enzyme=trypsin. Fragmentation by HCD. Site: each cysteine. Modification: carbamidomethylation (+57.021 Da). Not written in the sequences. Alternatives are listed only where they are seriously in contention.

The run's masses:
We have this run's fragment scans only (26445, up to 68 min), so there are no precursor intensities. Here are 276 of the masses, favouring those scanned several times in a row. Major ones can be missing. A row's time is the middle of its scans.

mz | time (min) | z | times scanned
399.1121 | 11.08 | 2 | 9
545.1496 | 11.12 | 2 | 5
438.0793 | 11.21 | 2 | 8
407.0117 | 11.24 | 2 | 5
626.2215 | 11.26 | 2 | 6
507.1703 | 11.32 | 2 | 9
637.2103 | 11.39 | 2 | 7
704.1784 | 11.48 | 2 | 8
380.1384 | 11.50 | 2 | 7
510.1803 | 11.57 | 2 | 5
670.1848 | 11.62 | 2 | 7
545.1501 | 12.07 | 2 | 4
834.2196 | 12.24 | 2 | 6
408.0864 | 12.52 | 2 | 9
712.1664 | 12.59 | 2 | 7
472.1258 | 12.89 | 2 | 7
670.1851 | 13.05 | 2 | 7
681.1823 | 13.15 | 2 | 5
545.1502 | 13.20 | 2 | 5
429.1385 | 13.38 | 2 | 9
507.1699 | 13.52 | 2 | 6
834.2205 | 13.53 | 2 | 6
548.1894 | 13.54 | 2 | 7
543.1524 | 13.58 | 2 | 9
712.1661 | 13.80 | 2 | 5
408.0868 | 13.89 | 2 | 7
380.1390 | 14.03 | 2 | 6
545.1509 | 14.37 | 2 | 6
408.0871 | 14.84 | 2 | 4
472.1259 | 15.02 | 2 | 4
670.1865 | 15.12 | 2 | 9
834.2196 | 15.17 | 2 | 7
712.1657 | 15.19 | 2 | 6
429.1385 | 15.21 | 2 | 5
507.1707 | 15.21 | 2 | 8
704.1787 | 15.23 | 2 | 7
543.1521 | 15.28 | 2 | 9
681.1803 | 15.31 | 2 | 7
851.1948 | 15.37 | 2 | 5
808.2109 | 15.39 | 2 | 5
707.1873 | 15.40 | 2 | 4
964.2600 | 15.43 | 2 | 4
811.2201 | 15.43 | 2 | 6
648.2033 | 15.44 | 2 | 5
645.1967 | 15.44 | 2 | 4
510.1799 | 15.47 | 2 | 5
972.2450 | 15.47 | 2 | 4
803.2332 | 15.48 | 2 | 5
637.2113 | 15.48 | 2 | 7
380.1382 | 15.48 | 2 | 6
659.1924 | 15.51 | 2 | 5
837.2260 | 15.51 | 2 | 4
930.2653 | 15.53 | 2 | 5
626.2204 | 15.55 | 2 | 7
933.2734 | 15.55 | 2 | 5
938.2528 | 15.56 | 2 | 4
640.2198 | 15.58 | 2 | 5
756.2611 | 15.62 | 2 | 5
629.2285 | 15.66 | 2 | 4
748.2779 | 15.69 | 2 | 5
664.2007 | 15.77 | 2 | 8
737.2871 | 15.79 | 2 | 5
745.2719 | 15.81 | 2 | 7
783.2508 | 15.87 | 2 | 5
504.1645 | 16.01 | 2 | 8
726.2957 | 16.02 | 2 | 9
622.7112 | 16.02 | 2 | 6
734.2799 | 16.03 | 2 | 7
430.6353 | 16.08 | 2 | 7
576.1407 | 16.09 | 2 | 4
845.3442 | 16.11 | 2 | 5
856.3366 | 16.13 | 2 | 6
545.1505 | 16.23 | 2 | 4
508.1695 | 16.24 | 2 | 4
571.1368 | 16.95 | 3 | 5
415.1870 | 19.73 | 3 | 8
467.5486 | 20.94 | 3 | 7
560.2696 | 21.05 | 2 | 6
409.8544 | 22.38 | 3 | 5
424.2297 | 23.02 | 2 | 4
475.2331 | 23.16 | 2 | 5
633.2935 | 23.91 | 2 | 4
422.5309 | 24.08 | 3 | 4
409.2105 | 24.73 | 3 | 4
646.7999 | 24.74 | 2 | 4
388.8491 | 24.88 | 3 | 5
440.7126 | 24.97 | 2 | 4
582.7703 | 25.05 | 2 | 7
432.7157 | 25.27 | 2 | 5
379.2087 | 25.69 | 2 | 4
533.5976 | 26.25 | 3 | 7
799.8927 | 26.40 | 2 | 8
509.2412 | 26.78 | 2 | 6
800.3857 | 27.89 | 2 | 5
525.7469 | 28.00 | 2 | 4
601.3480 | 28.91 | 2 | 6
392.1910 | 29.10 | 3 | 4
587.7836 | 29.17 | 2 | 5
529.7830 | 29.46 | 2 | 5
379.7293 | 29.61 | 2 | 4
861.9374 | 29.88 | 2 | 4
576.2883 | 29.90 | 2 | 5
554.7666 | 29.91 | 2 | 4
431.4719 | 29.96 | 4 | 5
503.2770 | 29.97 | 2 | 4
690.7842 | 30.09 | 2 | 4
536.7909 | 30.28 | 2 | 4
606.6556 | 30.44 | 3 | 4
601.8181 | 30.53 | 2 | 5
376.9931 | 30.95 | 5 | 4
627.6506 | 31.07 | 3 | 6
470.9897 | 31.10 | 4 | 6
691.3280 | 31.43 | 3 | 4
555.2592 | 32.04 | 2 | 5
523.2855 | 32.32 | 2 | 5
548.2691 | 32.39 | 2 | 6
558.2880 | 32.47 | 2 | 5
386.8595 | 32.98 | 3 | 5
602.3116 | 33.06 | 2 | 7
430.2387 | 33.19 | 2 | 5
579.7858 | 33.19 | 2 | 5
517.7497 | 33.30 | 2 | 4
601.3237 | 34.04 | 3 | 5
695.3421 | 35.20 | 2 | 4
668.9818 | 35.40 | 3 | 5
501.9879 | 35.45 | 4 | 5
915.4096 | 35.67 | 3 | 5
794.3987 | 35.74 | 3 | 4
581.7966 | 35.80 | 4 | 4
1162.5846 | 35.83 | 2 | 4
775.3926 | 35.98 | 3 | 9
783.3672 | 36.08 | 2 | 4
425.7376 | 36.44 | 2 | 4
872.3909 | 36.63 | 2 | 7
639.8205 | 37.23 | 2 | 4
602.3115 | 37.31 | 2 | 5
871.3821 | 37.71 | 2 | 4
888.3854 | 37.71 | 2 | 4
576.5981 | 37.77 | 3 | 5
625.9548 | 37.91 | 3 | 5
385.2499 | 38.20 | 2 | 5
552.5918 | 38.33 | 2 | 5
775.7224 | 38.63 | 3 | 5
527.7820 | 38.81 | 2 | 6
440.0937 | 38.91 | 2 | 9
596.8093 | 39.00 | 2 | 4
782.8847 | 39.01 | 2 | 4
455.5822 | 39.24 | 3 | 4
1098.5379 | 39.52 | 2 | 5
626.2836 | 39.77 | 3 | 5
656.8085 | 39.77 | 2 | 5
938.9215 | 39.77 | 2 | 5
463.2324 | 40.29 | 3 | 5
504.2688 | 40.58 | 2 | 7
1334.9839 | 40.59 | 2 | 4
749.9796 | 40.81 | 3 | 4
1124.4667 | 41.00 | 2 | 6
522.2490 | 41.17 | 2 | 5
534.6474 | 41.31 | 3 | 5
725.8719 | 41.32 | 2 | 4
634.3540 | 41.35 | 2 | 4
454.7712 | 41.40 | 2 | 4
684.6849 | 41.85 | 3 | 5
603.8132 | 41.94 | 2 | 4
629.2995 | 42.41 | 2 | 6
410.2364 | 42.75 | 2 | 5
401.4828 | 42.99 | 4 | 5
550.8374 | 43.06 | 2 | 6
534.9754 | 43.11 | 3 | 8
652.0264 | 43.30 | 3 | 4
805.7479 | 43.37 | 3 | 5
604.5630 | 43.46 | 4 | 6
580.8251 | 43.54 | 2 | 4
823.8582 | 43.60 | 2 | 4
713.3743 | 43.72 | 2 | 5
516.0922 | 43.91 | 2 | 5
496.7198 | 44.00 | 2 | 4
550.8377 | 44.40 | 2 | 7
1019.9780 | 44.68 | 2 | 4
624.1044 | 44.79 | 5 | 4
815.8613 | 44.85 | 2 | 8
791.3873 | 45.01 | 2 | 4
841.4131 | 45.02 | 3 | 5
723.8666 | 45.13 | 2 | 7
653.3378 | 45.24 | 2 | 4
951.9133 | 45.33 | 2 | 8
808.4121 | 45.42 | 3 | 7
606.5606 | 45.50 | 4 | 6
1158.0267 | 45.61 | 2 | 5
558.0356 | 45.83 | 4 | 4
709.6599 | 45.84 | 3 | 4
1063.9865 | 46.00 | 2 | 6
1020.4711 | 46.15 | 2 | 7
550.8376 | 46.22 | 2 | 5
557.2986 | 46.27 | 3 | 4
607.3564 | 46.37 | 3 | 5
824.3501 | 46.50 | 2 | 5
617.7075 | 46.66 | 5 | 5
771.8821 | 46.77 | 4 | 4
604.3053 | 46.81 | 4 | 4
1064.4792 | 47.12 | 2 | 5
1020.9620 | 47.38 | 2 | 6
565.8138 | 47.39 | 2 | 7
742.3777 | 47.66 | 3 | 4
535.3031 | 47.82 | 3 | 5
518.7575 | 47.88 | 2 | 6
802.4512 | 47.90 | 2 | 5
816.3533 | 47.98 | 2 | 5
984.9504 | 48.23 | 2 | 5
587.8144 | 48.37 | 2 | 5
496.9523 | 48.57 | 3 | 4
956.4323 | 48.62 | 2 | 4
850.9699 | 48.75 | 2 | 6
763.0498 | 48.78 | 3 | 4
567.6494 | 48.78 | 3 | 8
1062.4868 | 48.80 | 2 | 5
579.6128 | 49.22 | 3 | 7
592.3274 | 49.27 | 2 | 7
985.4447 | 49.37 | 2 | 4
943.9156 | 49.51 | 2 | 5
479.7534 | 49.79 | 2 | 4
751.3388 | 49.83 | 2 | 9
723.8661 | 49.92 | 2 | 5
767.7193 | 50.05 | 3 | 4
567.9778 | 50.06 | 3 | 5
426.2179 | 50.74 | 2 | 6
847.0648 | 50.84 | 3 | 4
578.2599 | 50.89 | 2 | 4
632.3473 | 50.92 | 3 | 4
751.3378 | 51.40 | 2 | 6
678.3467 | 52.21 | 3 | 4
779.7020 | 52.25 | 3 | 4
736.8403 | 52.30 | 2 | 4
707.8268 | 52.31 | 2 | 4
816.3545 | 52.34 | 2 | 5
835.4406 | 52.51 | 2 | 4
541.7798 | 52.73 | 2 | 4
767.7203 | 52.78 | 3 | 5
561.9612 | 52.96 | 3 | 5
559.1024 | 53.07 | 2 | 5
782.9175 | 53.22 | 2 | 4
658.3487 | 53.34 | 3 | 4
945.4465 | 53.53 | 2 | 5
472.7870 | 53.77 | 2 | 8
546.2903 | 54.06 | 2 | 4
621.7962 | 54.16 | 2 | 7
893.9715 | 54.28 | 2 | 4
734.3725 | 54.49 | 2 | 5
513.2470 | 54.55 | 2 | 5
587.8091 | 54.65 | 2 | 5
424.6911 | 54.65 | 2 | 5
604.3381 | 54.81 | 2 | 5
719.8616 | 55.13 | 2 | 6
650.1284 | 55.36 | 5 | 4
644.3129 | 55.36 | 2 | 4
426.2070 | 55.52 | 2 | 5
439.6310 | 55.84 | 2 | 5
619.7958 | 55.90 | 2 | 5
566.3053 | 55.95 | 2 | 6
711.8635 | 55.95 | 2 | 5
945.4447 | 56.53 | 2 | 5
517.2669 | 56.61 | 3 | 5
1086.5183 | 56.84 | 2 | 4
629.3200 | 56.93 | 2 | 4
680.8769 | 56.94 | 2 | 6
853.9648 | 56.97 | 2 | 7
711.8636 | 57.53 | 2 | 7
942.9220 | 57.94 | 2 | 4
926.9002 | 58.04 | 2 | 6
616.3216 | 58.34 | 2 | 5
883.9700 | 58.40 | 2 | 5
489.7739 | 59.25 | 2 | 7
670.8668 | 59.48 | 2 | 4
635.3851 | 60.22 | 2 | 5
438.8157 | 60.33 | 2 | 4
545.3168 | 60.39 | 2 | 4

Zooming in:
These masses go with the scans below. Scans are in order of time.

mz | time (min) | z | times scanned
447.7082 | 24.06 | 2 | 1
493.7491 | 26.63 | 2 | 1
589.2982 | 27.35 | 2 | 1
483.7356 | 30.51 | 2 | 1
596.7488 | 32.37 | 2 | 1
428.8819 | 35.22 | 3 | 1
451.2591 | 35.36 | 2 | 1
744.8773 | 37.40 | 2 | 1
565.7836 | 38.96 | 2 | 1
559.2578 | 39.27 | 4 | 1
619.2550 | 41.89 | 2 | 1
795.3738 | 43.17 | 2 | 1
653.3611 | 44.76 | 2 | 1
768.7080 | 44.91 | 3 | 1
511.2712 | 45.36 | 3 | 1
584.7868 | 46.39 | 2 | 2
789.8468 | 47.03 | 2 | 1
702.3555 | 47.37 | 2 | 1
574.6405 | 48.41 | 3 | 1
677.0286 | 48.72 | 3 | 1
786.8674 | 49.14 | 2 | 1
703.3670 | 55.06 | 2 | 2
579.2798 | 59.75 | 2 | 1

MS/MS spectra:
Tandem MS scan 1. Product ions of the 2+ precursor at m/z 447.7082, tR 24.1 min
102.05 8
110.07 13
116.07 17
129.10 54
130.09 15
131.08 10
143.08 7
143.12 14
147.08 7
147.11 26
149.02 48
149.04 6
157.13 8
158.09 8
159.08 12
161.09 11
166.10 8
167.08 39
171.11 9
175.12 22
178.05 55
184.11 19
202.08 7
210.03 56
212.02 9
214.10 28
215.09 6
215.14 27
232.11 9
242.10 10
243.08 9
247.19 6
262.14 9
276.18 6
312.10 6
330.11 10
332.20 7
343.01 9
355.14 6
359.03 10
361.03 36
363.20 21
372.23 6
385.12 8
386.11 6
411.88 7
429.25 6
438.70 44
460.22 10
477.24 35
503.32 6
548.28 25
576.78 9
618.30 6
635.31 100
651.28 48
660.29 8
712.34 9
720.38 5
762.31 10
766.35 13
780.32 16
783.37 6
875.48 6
Sequences that fit:
#1 QMSANSTR 99%
Assigned peaks:
| m/z | ion |
|---|---|
| 158.09 | y1-NH3 |
| 175.12 | y1 |
| 232.11 | a2 |
| 242.10 | b2-H2O |
| 243.08 | b2-NH3 |
| 330.11 | b3-NH3 |
| 363.20 | y3 |
| 438.70 | parent-H2O^2 |
| 460.22 | y4-NH3 |
| 477.24 | y4 |
| 548.28 | y5 |
| 635.31 | y6 |
| 766.35 | y7 |

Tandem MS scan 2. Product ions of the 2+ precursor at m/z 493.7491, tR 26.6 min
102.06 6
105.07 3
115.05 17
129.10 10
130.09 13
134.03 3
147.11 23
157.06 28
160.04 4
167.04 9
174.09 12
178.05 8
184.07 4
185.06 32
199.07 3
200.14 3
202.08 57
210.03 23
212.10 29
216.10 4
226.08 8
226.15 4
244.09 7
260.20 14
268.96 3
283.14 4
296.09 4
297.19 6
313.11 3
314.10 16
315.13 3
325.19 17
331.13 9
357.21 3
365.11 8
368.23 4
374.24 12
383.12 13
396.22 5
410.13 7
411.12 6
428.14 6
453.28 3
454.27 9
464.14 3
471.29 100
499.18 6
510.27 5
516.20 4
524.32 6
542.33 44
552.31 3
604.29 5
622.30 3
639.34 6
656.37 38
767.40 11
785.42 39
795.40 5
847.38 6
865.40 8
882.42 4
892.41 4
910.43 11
Sequences that fit:
#1 SNENAPNIK 99%
Assigned peaks:
| m/z | ion |
|---|---|
| 102.06 | E immonium |
| 129.10 | y1-H2O |
| 130.09 | y1-NH3 |
| 147.11 | y1 |
| 174.09 | a2 |
| 184.07 | b2-H2O |
| 185.06 | b2-NH3 |
| 202.08 | b2 |
| 212.10 | internal PN |
| 216.10 | internal NE-CO |
| 226.08 | internal NE-H2O |
| 244.09 | internal NE |
| 260.20 | y2 |
| 283.14 | internal NAP |
| 313.11 | b3-H2O |
| 314.10 | b3-NH3 |
| 315.13 | internal ENA |
| 325.19 | internal PNI |
| 331.13 | b3 |
| 357.21 | y3-NH3 |
| 374.24 | y3 |
| 396.22 | internal APNI |
| 428.14 | b4-NH3 |
| 453.28 | y4-H2O |
| 454.27 | y4-NH3 |
| 471.29 | y4 |
| 499.18 | b5-NH3 |
| 516.20 | b5 |
| 542.33 | y5 |
| 656.37 | y6 |
| 767.40 | y7-H2O |
| 785.42 | y7 |

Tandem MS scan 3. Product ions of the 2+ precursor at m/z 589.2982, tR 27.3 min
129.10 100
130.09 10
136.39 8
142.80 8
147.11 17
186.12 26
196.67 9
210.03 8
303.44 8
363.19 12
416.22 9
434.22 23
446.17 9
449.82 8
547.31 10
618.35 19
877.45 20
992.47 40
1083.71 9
Sequences that fit:
#1 GKDCVAIATDK 99%
Assigned peaks:
| m/z | ion |
|---|---|
| 129.10 | y1-H2O |
| 130.09 | y1-NH3 |
| 147.11 | y1 |
| 186.12 | b2 |
| 363.19 | y3 |
| 416.22 | y4-H2O |
| 434.22 | y4 |
| 446.17 | internal DCVA |
| 547.31 | y5 |
| 618.35 | y6 |
| 877.45 | y8 |
| 992.47 | y9 |

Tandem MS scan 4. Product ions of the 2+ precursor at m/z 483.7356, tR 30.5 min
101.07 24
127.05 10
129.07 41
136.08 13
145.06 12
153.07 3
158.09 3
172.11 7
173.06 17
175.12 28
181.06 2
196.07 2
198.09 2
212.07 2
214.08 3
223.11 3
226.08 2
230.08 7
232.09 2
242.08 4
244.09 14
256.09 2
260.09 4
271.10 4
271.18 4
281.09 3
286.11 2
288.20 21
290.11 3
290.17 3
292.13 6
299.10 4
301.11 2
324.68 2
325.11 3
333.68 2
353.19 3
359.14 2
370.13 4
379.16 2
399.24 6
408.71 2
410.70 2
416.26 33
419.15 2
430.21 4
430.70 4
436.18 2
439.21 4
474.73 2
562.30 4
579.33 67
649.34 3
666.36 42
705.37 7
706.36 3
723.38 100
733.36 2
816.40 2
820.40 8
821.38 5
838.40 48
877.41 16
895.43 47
Sequences that fit:
#1 AGDGSYQLR 99%
Assigned peaks:
| m/z | ion |
|---|---|
| 101.07 | a2 |
| 127.05 | internal GS-H2O |
| 129.07 | b2 |
| 136.08 | Y immonium |
| 145.06 | internal GS |
| 158.09 | y1-NH3 |
| 173.06 | internal GD |
| 175.12 | y1 |
| 226.08 | b3-H2O |
| 230.08 | internal GDG |
| 242.08 | internal DGS-H2O |
| 244.09 | b3 |
| 260.09 | internal DGS |
| 271.18 | y2-NH3 |
| 288.20 | y2 |
| 290.17 | y4^2 |
| 292.13 | internal YQ |
| 301.11 | b4 |
| 324.68 | y5-H2O^2 |
| 333.68 | y5^2 |
| 353.19 | y6-H2O^2 |
| 370.13 | b5-H2O |
| 379.16 | internal SYQ |
| 399.24 | y3-NH3 |
| 410.70 | y7-H2O^2 |
| 416.26 | y3 |
| 436.18 | internal GSYQ |
| 439.21 | y8-H2O^2 |
| 474.73 | parent-H2O^2 |
| 562.30 | y4-NH3 |
| 579.33 | y4 |
| 666.36 | y5 |
| 705.37 | y6-H2O |
| 706.36 | y6-NH3 |
| 723.38 | y6 |
| 820.40 | y7-H2O |
| 821.38 | y7-NH3 |
| 838.40 | y7 |
| 877.41 | y8-H2O |
| 895.43 | y8 |

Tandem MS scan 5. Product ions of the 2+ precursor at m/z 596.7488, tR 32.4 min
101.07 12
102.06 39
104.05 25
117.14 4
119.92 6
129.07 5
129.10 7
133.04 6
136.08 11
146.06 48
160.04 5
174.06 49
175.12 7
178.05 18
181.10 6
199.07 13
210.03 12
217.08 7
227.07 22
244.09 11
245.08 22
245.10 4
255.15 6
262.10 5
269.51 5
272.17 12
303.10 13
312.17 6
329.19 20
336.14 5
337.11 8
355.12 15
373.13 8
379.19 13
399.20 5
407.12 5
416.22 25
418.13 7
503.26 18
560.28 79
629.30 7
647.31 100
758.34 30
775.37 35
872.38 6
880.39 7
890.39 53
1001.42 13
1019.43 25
Sequences that fit:
#1 [+42.0106]-MEDQSGSSGPR 99%
Assigned peaks:
| m/z | ion |
|---|---|
| 101.07 | Q immonium |
| 102.06 | E immonium |
| 104.05 | M immonium |
| 146.06 | a1 |
| 174.06 | b1 |
| 175.12 | y1 |
| 217.08 | internal ED-CO |
| 227.07 | internal ED-H2O |
| 244.09 | internal DQ |
| 245.08 | internal ED |
| 255.15 | y2-NH3 |
| 272.17 | y2 |
| 303.10 | b2 |
| 312.17 | y3-NH3 |
| 329.19 | y3 |
| 355.12 | internal EDQ-H2O |
| 373.13 | internal EDQ |
| 379.19 | y8-H2O^2 |
| 399.20 | y4-NH3 |
| 416.22 | y4 |
| 418.13 | b3 |
| 503.26 | y5 |
| 560.28 | y6 |
| 629.30 | y7-H2O |
| 647.31 | y7 |
| 758.34 | y8-NH3 |
| 775.37 | y8 |
| 872.38 | y9-H2O |
| 890.39 | y9 |
| 1001.42 | y10-H2O |
| 1019.43 | y10 |

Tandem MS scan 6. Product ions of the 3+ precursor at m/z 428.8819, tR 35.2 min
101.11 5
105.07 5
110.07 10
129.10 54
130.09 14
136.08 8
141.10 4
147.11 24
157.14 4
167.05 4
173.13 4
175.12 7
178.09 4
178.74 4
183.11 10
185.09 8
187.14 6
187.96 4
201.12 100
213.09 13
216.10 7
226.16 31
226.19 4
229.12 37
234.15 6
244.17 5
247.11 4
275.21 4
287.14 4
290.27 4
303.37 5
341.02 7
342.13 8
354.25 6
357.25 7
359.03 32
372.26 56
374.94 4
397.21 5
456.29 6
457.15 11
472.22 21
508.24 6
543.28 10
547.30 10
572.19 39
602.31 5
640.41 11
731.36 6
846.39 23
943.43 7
Sequences that fit:
#1 DLIPDEDDPKK 99%
Assigned peaks:
| m/z | ion |
|---|---|
| 101.11 | K immonium |
| 129.10 | y1-H2O |
| 130.09 | y1-NH3 |
| 147.11 | y1 |
| 185.09 | internal PD-CO |
| 201.12 | a2 |
| 213.09 | internal PD |
| 226.16 | internal PK |
| 229.12 | b2 |
| 275.21 | y2 |
| 342.13 | internal PDE |
| 354.25 | y3-H2O |
| 372.26 | y3 |
| 457.15 | internal PDED |
| 472.22 | y8^2 |
| 572.19 | internal PDEDD |
| 602.31 | y5 |
| 731.36 | y6 |
| 846.39 | y7 |
| 943.43 | y8 |

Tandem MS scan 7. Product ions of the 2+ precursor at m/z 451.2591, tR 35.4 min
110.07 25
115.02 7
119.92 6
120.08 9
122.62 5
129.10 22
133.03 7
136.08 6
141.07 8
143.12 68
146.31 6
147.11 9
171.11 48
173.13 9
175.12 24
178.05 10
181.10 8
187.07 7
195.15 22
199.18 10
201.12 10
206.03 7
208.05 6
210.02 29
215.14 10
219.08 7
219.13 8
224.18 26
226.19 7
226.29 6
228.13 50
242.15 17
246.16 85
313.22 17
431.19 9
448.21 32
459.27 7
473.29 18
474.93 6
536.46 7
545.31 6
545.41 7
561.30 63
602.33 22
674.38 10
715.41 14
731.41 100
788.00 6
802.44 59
Sequences that fit:
#1 VAGLISDAR 99%
Assigned peaks:
| m/z | ion |
|---|---|
| 143.12 | a2 |
| 171.11 | b2 |
| 173.13 | internal IS-CO |
| 175.12 | y1 |
| 187.07 | internal DA |
| 201.12 | internal IS |
| 228.13 | b3 |
| 242.15 | internal AGL |
| 246.16 | y2 |
| 431.19 | y4-NH3 |
| 448.21 | y4 |
| 561.30 | y5 |
| 674.38 | y6 |
| 731.41 | y7 |
| 802.44 | y8 |

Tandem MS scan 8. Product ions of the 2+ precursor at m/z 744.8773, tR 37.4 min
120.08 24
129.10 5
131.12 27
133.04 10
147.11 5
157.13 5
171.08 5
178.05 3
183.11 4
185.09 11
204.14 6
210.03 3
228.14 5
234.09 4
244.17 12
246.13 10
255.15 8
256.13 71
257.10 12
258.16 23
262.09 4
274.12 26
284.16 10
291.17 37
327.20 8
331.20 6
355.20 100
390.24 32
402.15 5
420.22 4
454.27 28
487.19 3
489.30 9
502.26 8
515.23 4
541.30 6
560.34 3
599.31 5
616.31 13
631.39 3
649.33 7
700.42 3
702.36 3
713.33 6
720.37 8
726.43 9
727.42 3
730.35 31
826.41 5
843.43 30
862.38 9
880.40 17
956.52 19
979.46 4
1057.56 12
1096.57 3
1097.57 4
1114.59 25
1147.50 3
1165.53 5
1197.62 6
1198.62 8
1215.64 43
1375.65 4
Sequences that fit:
#1 ICTGTLLNNGNSPK 99%
Assigned peaks:
| m/z | ion |
|---|---|
| 129.10 | y1-H2O |
| 133.04 | C(cam) immonium |
| 147.11 | y1 |
| 244.17 | y2 |
| 246.13 | a2 |
| 274.12 | b2 |
| 331.20 | y3 |
| 502.26 | y5 |
| 515.23 | b5-H2O |
| 599.31 | y12-H2O^2 |
| 616.31 | y6 |
| 713.33 | y7-NH3 |
| 730.35 | y7 |
| 826.41 | y8-NH3 |
| 843.43 | y8 |
| 956.52 | y9 |
| 1057.56 | y10 |
| 1096.57 | y11-H2O |
| 1097.57 | y11-NH3 |
| 1114.59 | y11 |
| 1197.62 | y12-H2O |
| 1198.62 | y12-NH3 |
| 1215.64 | y12 |
| 1375.65 | y13 |

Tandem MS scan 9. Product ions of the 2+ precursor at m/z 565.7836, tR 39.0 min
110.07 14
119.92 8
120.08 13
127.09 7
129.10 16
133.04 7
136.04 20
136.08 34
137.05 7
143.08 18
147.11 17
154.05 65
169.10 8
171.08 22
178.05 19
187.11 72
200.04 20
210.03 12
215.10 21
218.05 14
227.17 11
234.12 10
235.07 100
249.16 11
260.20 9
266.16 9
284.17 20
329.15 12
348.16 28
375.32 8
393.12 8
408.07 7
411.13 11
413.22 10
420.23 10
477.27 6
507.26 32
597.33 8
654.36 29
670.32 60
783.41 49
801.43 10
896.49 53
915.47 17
Sequences that fit:
#1 SM[+15.9949]IIYSCLK 99%
Assigned peaks:
| m/z | ion |
|---|---|
| 129.10 | y1-H2O |
| 133.04 | C(cam) immonium |
| 136.08 | Y immonium |
| 147.11 | y1 |
| 171.08 | b2-CH4SO |
| 227.17 | internal II |
| 235.07 | b2 |
| 260.20 | y2 |
| 348.16 | b3 |
| 411.13 | internal YSC |
| 420.23 | y3 |
| 477.27 | internal IIYS |
| 507.26 | y4 |
| 670.32 | y5 |
| 783.41 | y6 |
| 896.49 | y7 |

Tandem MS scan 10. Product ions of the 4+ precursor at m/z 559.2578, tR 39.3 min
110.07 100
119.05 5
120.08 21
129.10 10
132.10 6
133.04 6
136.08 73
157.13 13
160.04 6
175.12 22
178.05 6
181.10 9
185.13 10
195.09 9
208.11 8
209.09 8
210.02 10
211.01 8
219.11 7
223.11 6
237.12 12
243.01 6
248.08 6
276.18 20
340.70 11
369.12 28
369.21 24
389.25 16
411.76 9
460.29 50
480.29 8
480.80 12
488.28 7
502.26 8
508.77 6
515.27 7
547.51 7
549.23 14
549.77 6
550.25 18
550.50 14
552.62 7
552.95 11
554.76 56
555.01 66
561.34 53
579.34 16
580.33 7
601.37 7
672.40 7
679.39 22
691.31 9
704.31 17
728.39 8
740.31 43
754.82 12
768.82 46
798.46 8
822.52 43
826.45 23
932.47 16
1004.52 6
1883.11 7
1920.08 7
Sequences that fit: unknown

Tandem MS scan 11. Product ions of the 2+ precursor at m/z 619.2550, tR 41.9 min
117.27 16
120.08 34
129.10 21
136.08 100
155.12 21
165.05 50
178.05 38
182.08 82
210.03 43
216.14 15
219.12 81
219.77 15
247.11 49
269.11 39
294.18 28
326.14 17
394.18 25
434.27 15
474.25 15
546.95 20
Sequences that fit:
#1 M[+15.9949]VFTSSADGGSY 80%
#2 none of these 20%
Assigned peaks:
| m/z | ion |
|---|---|
| 120.08 | F immonium |
| 136.08 | Y immonium |
| 182.08 | y1 |
| 219.12 | a2 |
| 247.11 | b2 |
| 269.11 | y2 |
| 326.14 | y3 |
| 394.18 | b3 |

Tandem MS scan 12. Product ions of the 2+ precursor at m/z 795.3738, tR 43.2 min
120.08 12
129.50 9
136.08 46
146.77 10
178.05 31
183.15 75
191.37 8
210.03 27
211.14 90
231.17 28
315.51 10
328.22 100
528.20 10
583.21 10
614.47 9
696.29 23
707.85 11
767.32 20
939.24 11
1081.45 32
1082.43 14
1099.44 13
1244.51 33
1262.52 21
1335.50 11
Sequences that fit:
#1 NNHCGIASSASYPLV 90%
Assigned peaks:
| m/z | ion |
|---|---|
| 136.08 | Y immonium |
| 183.15 | internal PL-CO |
| 211.14 | internal PL |
| 231.17 | y2 |
| 328.22 | y3 |
| 696.29 | b6 |
| 767.32 | b7 |
| 1081.45 | b11-H2O |
| 1082.43 | b11-NH3 |
| 1244.51 | b12-H2O |
| 1262.52 | b12 |

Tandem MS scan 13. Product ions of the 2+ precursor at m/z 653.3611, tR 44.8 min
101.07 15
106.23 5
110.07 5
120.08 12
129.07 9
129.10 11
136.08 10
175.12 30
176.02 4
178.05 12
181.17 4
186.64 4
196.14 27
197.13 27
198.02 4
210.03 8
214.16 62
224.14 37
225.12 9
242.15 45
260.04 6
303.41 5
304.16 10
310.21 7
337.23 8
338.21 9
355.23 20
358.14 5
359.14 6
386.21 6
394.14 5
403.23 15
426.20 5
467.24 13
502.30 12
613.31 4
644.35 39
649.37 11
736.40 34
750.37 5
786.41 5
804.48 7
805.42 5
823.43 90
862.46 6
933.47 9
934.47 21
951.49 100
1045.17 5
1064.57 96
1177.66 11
Sequences that fit:
#1 QLIQSSFVVER 99%
Assigned peaks:
| m/z | ion |
|---|---|
| 101.07 | a1 |
| 120.08 | F immonium |
| 175.12 | y1 |
| 214.16 | a2 |
| 224.14 | b2-H2O |
| 225.12 | b2-NH3 |
| 242.15 | b2 |
| 304.16 | y2 |
| 337.23 | b3-H2O |
| 338.21 | b3-NH3 |
| 355.23 | b3 |
| 386.21 | y3-NH3 |
| 403.23 | y3 |
| 467.24 | y8-H2O^2 |
| 502.30 | y4 |
| 644.35 | parent-H2O^2 |
| 649.37 | y5 |
| 736.40 | y6 |
| 786.41 | b7-H2O |
| 805.42 | y7-H2O |
| 823.43 | y7 |
| 933.47 | y8-H2O |
| 934.47 | y8-NH3 |
| 951.49 | y8 |
| 1064.57 | y9 |
| 1177.66 | y10 |

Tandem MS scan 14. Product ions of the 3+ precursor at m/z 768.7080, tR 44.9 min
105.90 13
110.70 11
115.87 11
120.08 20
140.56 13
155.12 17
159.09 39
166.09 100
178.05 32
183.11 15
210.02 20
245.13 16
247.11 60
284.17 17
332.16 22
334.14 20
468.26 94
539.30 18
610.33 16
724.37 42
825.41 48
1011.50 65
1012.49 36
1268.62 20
Sequences that fit:
#1 VM[+15.9949]SPFLSNGSSAVWTNAAPSHK 90%
Assigned peaks:
| m/z | ion |
|---|---|
| 120.08 | F immonium |
| 159.09 | W immonium |
| 183.11 | b2-CH4SO |
| 245.13 | internal PF |
| 247.11 | b2 |
| 284.17 | y2 |
| 332.16 | internal SPF |
| 334.14 | b3 |
| 468.26 | y4 |
| 539.30 | y5 |
| 610.33 | y6 |
| 724.37 | y7 |
| 825.41 | y8 |
| 1011.50 | y9 |
| 1268.62 | y12 |

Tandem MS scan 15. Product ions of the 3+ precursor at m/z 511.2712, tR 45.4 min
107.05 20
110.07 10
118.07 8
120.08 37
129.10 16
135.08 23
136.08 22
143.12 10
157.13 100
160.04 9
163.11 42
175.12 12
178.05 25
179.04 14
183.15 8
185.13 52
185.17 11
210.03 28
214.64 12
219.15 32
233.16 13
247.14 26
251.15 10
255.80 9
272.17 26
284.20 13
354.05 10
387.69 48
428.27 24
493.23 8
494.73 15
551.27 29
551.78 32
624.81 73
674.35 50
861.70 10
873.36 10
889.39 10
Sequences that fit:
#1 AIVFLVDACDRPR 99%
Assigned peaks:
| m/z | ion |
|---|---|
| 120.08 | F immonium |
| 157.13 | a2 |
| 175.12 | y1 |
| 185.13 | b2 |
| 214.64 | y3^2 |
| 219.15 | internal VF-CO |
| 247.14 | internal VF |
| 272.17 | y2 |
| 284.20 | b3 |
| 387.69 | y6^2 |
| 428.27 | y3 |
| 494.73 | y8^2 |
| 551.27 | y9^2 |
| 551.78 | y9^2 iso1 |
| 624.81 | y10^2 |
| 674.35 | y11^2 |
| 889.39 | y7 |

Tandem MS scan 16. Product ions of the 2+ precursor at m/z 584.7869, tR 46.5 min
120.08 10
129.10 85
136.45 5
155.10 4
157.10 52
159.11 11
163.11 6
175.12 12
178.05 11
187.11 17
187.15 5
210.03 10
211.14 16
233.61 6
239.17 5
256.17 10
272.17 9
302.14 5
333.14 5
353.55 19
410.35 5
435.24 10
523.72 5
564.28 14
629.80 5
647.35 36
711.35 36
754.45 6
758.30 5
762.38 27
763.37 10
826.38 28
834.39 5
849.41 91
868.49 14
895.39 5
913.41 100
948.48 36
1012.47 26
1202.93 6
Sequences that fit:
#1 GVVSDFEM[+15.9949]LR 99%
Assigned peaks:
| m/z | ion |
|---|---|
| 120.08 | F immonium |
| 129.10 | a2 |
| 157.10 | b2 |
| 159.11 | internal VS-CO |
| 175.12 | y1 |
| 187.11 | internal VS |
| 256.17 | b3 |
| 302.14 | internal VSD |
| 435.24 | y3 |
| 564.28 | y4 |
| 647.35 | y5-CH4SO |
| 711.35 | y5 |
| 762.38 | y6-CH4SO |
| 826.38 | y6 |
| 849.41 | y7-CH4SO |
| 895.39 | y7-H2O |
| 913.41 | y7 |
| 948.48 | y8-CH4SO |
| 1012.47 | y8 |

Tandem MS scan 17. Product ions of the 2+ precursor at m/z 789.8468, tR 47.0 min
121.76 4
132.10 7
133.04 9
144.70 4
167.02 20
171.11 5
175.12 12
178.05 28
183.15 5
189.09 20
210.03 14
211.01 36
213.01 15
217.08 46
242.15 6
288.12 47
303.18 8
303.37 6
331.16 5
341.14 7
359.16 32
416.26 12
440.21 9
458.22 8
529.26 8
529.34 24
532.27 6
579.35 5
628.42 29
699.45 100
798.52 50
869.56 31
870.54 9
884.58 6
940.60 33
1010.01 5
Sequences that fit: unassigned

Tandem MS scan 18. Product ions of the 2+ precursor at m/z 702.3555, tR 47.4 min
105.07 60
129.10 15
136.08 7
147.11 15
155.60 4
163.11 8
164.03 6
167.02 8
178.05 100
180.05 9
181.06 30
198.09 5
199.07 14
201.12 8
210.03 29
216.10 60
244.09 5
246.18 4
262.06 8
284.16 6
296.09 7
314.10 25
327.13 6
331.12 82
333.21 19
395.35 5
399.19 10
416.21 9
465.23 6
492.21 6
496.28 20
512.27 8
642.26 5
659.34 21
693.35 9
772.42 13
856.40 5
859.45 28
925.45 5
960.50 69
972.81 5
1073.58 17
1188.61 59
Sequences that fit:
#1 SQDITSLYYSVK 99%
Assigned peaks:
| m/z | ion |
|---|---|
| 129.10 | y1-H2O |
| 136.08 | Y immonium |
| 147.11 | y1 |
| 198.09 | b2-H2O |
| 199.07 | b2-NH3 |
| 201.12 | internal SL |
| 216.10 | b2 |
| 244.09 | internal QD |
| 246.18 | y2 |
| 314.10 | b3-NH3 |
| 327.13 | internal YY |
| 331.12 | b3 |
| 333.21 | y3 |
| 465.23 | internal TSLY |
| 496.28 | y4 |
| 659.34 | y5 |
| 693.35 | parent-H2O^2 |
| 772.42 | y6 |
| 859.45 | y7 |
| 960.50 | y8 |
| 1073.58 | y9 |
| 1188.61 | y10 |

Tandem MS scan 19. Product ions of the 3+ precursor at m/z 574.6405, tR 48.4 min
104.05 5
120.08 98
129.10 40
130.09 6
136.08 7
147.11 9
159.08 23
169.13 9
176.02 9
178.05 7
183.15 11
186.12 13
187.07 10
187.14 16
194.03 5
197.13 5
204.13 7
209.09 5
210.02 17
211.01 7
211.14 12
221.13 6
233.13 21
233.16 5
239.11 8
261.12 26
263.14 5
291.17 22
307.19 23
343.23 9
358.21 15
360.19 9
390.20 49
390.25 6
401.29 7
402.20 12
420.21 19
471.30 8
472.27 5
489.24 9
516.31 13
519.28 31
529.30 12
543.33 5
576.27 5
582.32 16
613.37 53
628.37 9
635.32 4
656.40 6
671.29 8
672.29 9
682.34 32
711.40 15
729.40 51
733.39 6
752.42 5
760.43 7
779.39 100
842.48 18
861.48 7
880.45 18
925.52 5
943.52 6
Sequences that fit:
#1 DAGKPLFLTPYVESGK 99%
Assigned peaks:
| m/z | ion |
|---|---|
| 120.08 | F immonium |
| 129.10 | y1-H2O |
| 130.09 | y1-NH3 |
| 136.08 | Y immonium |
| 147.11 | y1 |
| 159.08 | a2 |
| 183.15 | internal PL-CO |
| 186.12 | y2-H2O |
| 187.07 | b2 |
| 204.13 | y2 |
| 211.14 | internal PL |
| 233.13 | internal PY-CO |
| 261.12 | internal PY |
| 263.14 | internal YV |
| 291.17 | y3 |
| 358.21 | internal PLF |
| 360.19 | internal PYV |
| 390.20 | y7^2 |
| 402.20 | y4-H2O |
| 420.21 | y4 |
| 471.30 | internal PLFL |
| 489.24 | internal PYVE |
| 519.28 | y5 |
| 576.27 | internal PYVES |
| 582.32 | b6 |
| 682.34 | y6 |
| 729.40 | b7 |
| 779.39 | y7 |
| 842.48 | b8 |
| 880.45 | y8 |
| 925.52 | b9-H2O |
| 943.52 | b9 |

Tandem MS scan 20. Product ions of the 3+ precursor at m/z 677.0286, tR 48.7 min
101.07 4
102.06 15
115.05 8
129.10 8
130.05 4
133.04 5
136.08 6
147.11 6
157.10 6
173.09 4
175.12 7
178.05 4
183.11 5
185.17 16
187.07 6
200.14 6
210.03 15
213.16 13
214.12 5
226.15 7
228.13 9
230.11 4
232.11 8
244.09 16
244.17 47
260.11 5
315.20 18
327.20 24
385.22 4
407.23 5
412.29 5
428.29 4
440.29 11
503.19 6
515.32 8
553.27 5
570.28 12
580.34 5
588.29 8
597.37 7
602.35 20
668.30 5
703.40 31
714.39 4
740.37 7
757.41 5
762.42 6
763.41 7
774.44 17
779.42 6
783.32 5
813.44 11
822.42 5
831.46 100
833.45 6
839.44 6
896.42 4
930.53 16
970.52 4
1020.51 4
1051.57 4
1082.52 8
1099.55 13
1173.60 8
Sequences that fit:
#1 IVNLR[+0.9840]CVGGEVGATSSLAPK 90%
Assigned peaks:
| m/z | ion |
|---|---|
| 102.06 | E immonium |
| 115.05 | internal GG |
| 129.10 | y1-H2O |
| 133.04 | C(cam) immonium |
| 147.11 | y1 |
| 157.10 | internal VG |
| 173.09 | internal AT |
| 185.17 | a2 |
| 187.07 | internal GE |
| 200.14 | internal NL-CO |
| 213.16 | b2 |
| 214.12 | internal VN |
| 226.15 | y2-H2O |
| 228.13 | internal NL |
| 230.11 | internal GAT |
| 232.11 | internal CV-CO |
| 244.09 | internal GGE |
| 244.17 | y2 |
| 260.11 | internal CV |
| 315.20 | y3 |
| 327.20 | b3 |
| 385.22 | internal NLR[+0.9840] |
| 407.23 | y9-H2O^2 |
| 412.29 | a4 |
| 428.29 | y4 |
| 440.29 | b4 |
| 515.32 | y5 |
| 580.34 | b5-NH3 |
| 597.37 | b5 |
| 602.35 | y6 |
| 703.40 | y7 |
| 740.37 | b6-NH3 |
| 757.41 | b6 |
| 774.44 | y8 |
| 813.44 | y9-H2O |
| 831.46 | y9 |
| 839.44 | b7-NH3 |
| 930.53 | y10 |
| 970.52 | b9 |
| 1082.52 | b10-NH3 |
| 1099.55 | b10 |
| 1173.60 | y13 |

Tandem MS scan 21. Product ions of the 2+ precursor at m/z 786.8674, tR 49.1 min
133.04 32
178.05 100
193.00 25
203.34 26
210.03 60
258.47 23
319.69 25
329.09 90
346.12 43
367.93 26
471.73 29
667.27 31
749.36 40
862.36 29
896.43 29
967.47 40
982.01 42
Sequences that fit:
#1 QGCLFAFCNTNIK 90%
Assigned peaks:
| m/z | ion |
|---|---|
| 133.04 | C(cam) immonium |
| 329.09 | b3-NH3 |
| 346.12 | b3 |
| 749.36 | y6 |
| 896.43 | y7 |
| 967.47 | y8 |

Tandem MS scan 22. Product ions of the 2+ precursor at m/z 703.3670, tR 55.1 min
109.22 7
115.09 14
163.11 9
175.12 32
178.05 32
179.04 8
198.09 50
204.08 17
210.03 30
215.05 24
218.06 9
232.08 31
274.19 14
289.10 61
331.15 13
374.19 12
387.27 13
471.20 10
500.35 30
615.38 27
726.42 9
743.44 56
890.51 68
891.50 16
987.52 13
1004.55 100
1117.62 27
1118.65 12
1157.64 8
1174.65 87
Sequences that fit:
#1 ACGLNFQDLIVR 99%
Assigned peaks:
| m/z | ion |
|---|---|
| 175.12 | y1 |
| 204.08 | a2 |
| 218.06 | internal CG |
| 232.08 | b2 |
| 274.19 | y2 |
| 289.10 | b3 |
| 387.27 | y3 |
| 500.35 | y4 |
| 615.38 | y5 |
| 743.44 | y6 |
| 890.51 | y7 |
| 987.52 | y8-NH3 |
| 1004.55 | y8 |
| 1157.64 | y10-NH3 |
| 1174.65 | y10 |

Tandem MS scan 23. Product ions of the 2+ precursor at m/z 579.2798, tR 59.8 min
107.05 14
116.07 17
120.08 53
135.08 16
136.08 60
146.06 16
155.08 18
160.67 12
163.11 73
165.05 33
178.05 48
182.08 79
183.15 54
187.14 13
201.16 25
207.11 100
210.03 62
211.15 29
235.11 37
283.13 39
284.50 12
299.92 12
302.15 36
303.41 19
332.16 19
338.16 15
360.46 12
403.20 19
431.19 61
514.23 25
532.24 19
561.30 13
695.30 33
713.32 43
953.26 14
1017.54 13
Sequences that fit:
#1 SFPLPGFETY 90%
Assigned peaks:
| m/z | ion |
|---|---|
| 120.08 | F immonium |
| 136.08 | Y immonium |
| 182.08 | y1 |
| 207.11 | a2 |
| 235.11 | b2 |
| 283.13 | y2 |
| 302.15 | internal PGF |
| 332.16 | b3 |
| 431.19 | internal PGFE |
| 695.30 | y6-H2O |
| 713.32 | y6 |

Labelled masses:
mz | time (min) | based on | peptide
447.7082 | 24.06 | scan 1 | QMSANSTR
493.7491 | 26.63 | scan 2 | SNENAPNIK
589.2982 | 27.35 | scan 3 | GKDCVAIATDK
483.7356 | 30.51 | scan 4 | AGDGSYQLR
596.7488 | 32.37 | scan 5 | [+42.0106]-MEDQSGSSGPR
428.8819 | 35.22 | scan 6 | DLIPDEDDPKK
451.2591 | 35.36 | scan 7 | VAGLISDAR
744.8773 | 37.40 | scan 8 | ICTGTLLNNGNSPK
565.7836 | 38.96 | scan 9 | SM[+15.9949]IIYSCLK
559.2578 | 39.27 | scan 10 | unknown
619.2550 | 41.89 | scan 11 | M[+15.9949]VFTSSADGGSY (uncertain)
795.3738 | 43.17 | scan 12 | NNHCGIASSASYPLV
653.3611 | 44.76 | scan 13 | QLIQSSFVVER
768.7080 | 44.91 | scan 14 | VM[+15.9949]SPFLSNGSSAVWTNAAPSHK
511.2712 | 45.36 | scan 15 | AIVFLVDACDRPR
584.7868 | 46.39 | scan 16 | GVVSDFEM[+15.9949]LR
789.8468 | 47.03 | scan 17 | unknown
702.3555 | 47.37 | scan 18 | SQDITSLYYSVK
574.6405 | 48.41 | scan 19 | DAGKPLFLTPYVESGK
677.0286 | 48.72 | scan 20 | IVNLR[+0.9840]CVGGEVGATSSLAPK
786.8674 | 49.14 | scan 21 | QGCLFAFCNTNIK
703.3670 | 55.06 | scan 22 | ACGLNFQDLIVR
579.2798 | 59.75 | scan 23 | SFPLPGFETY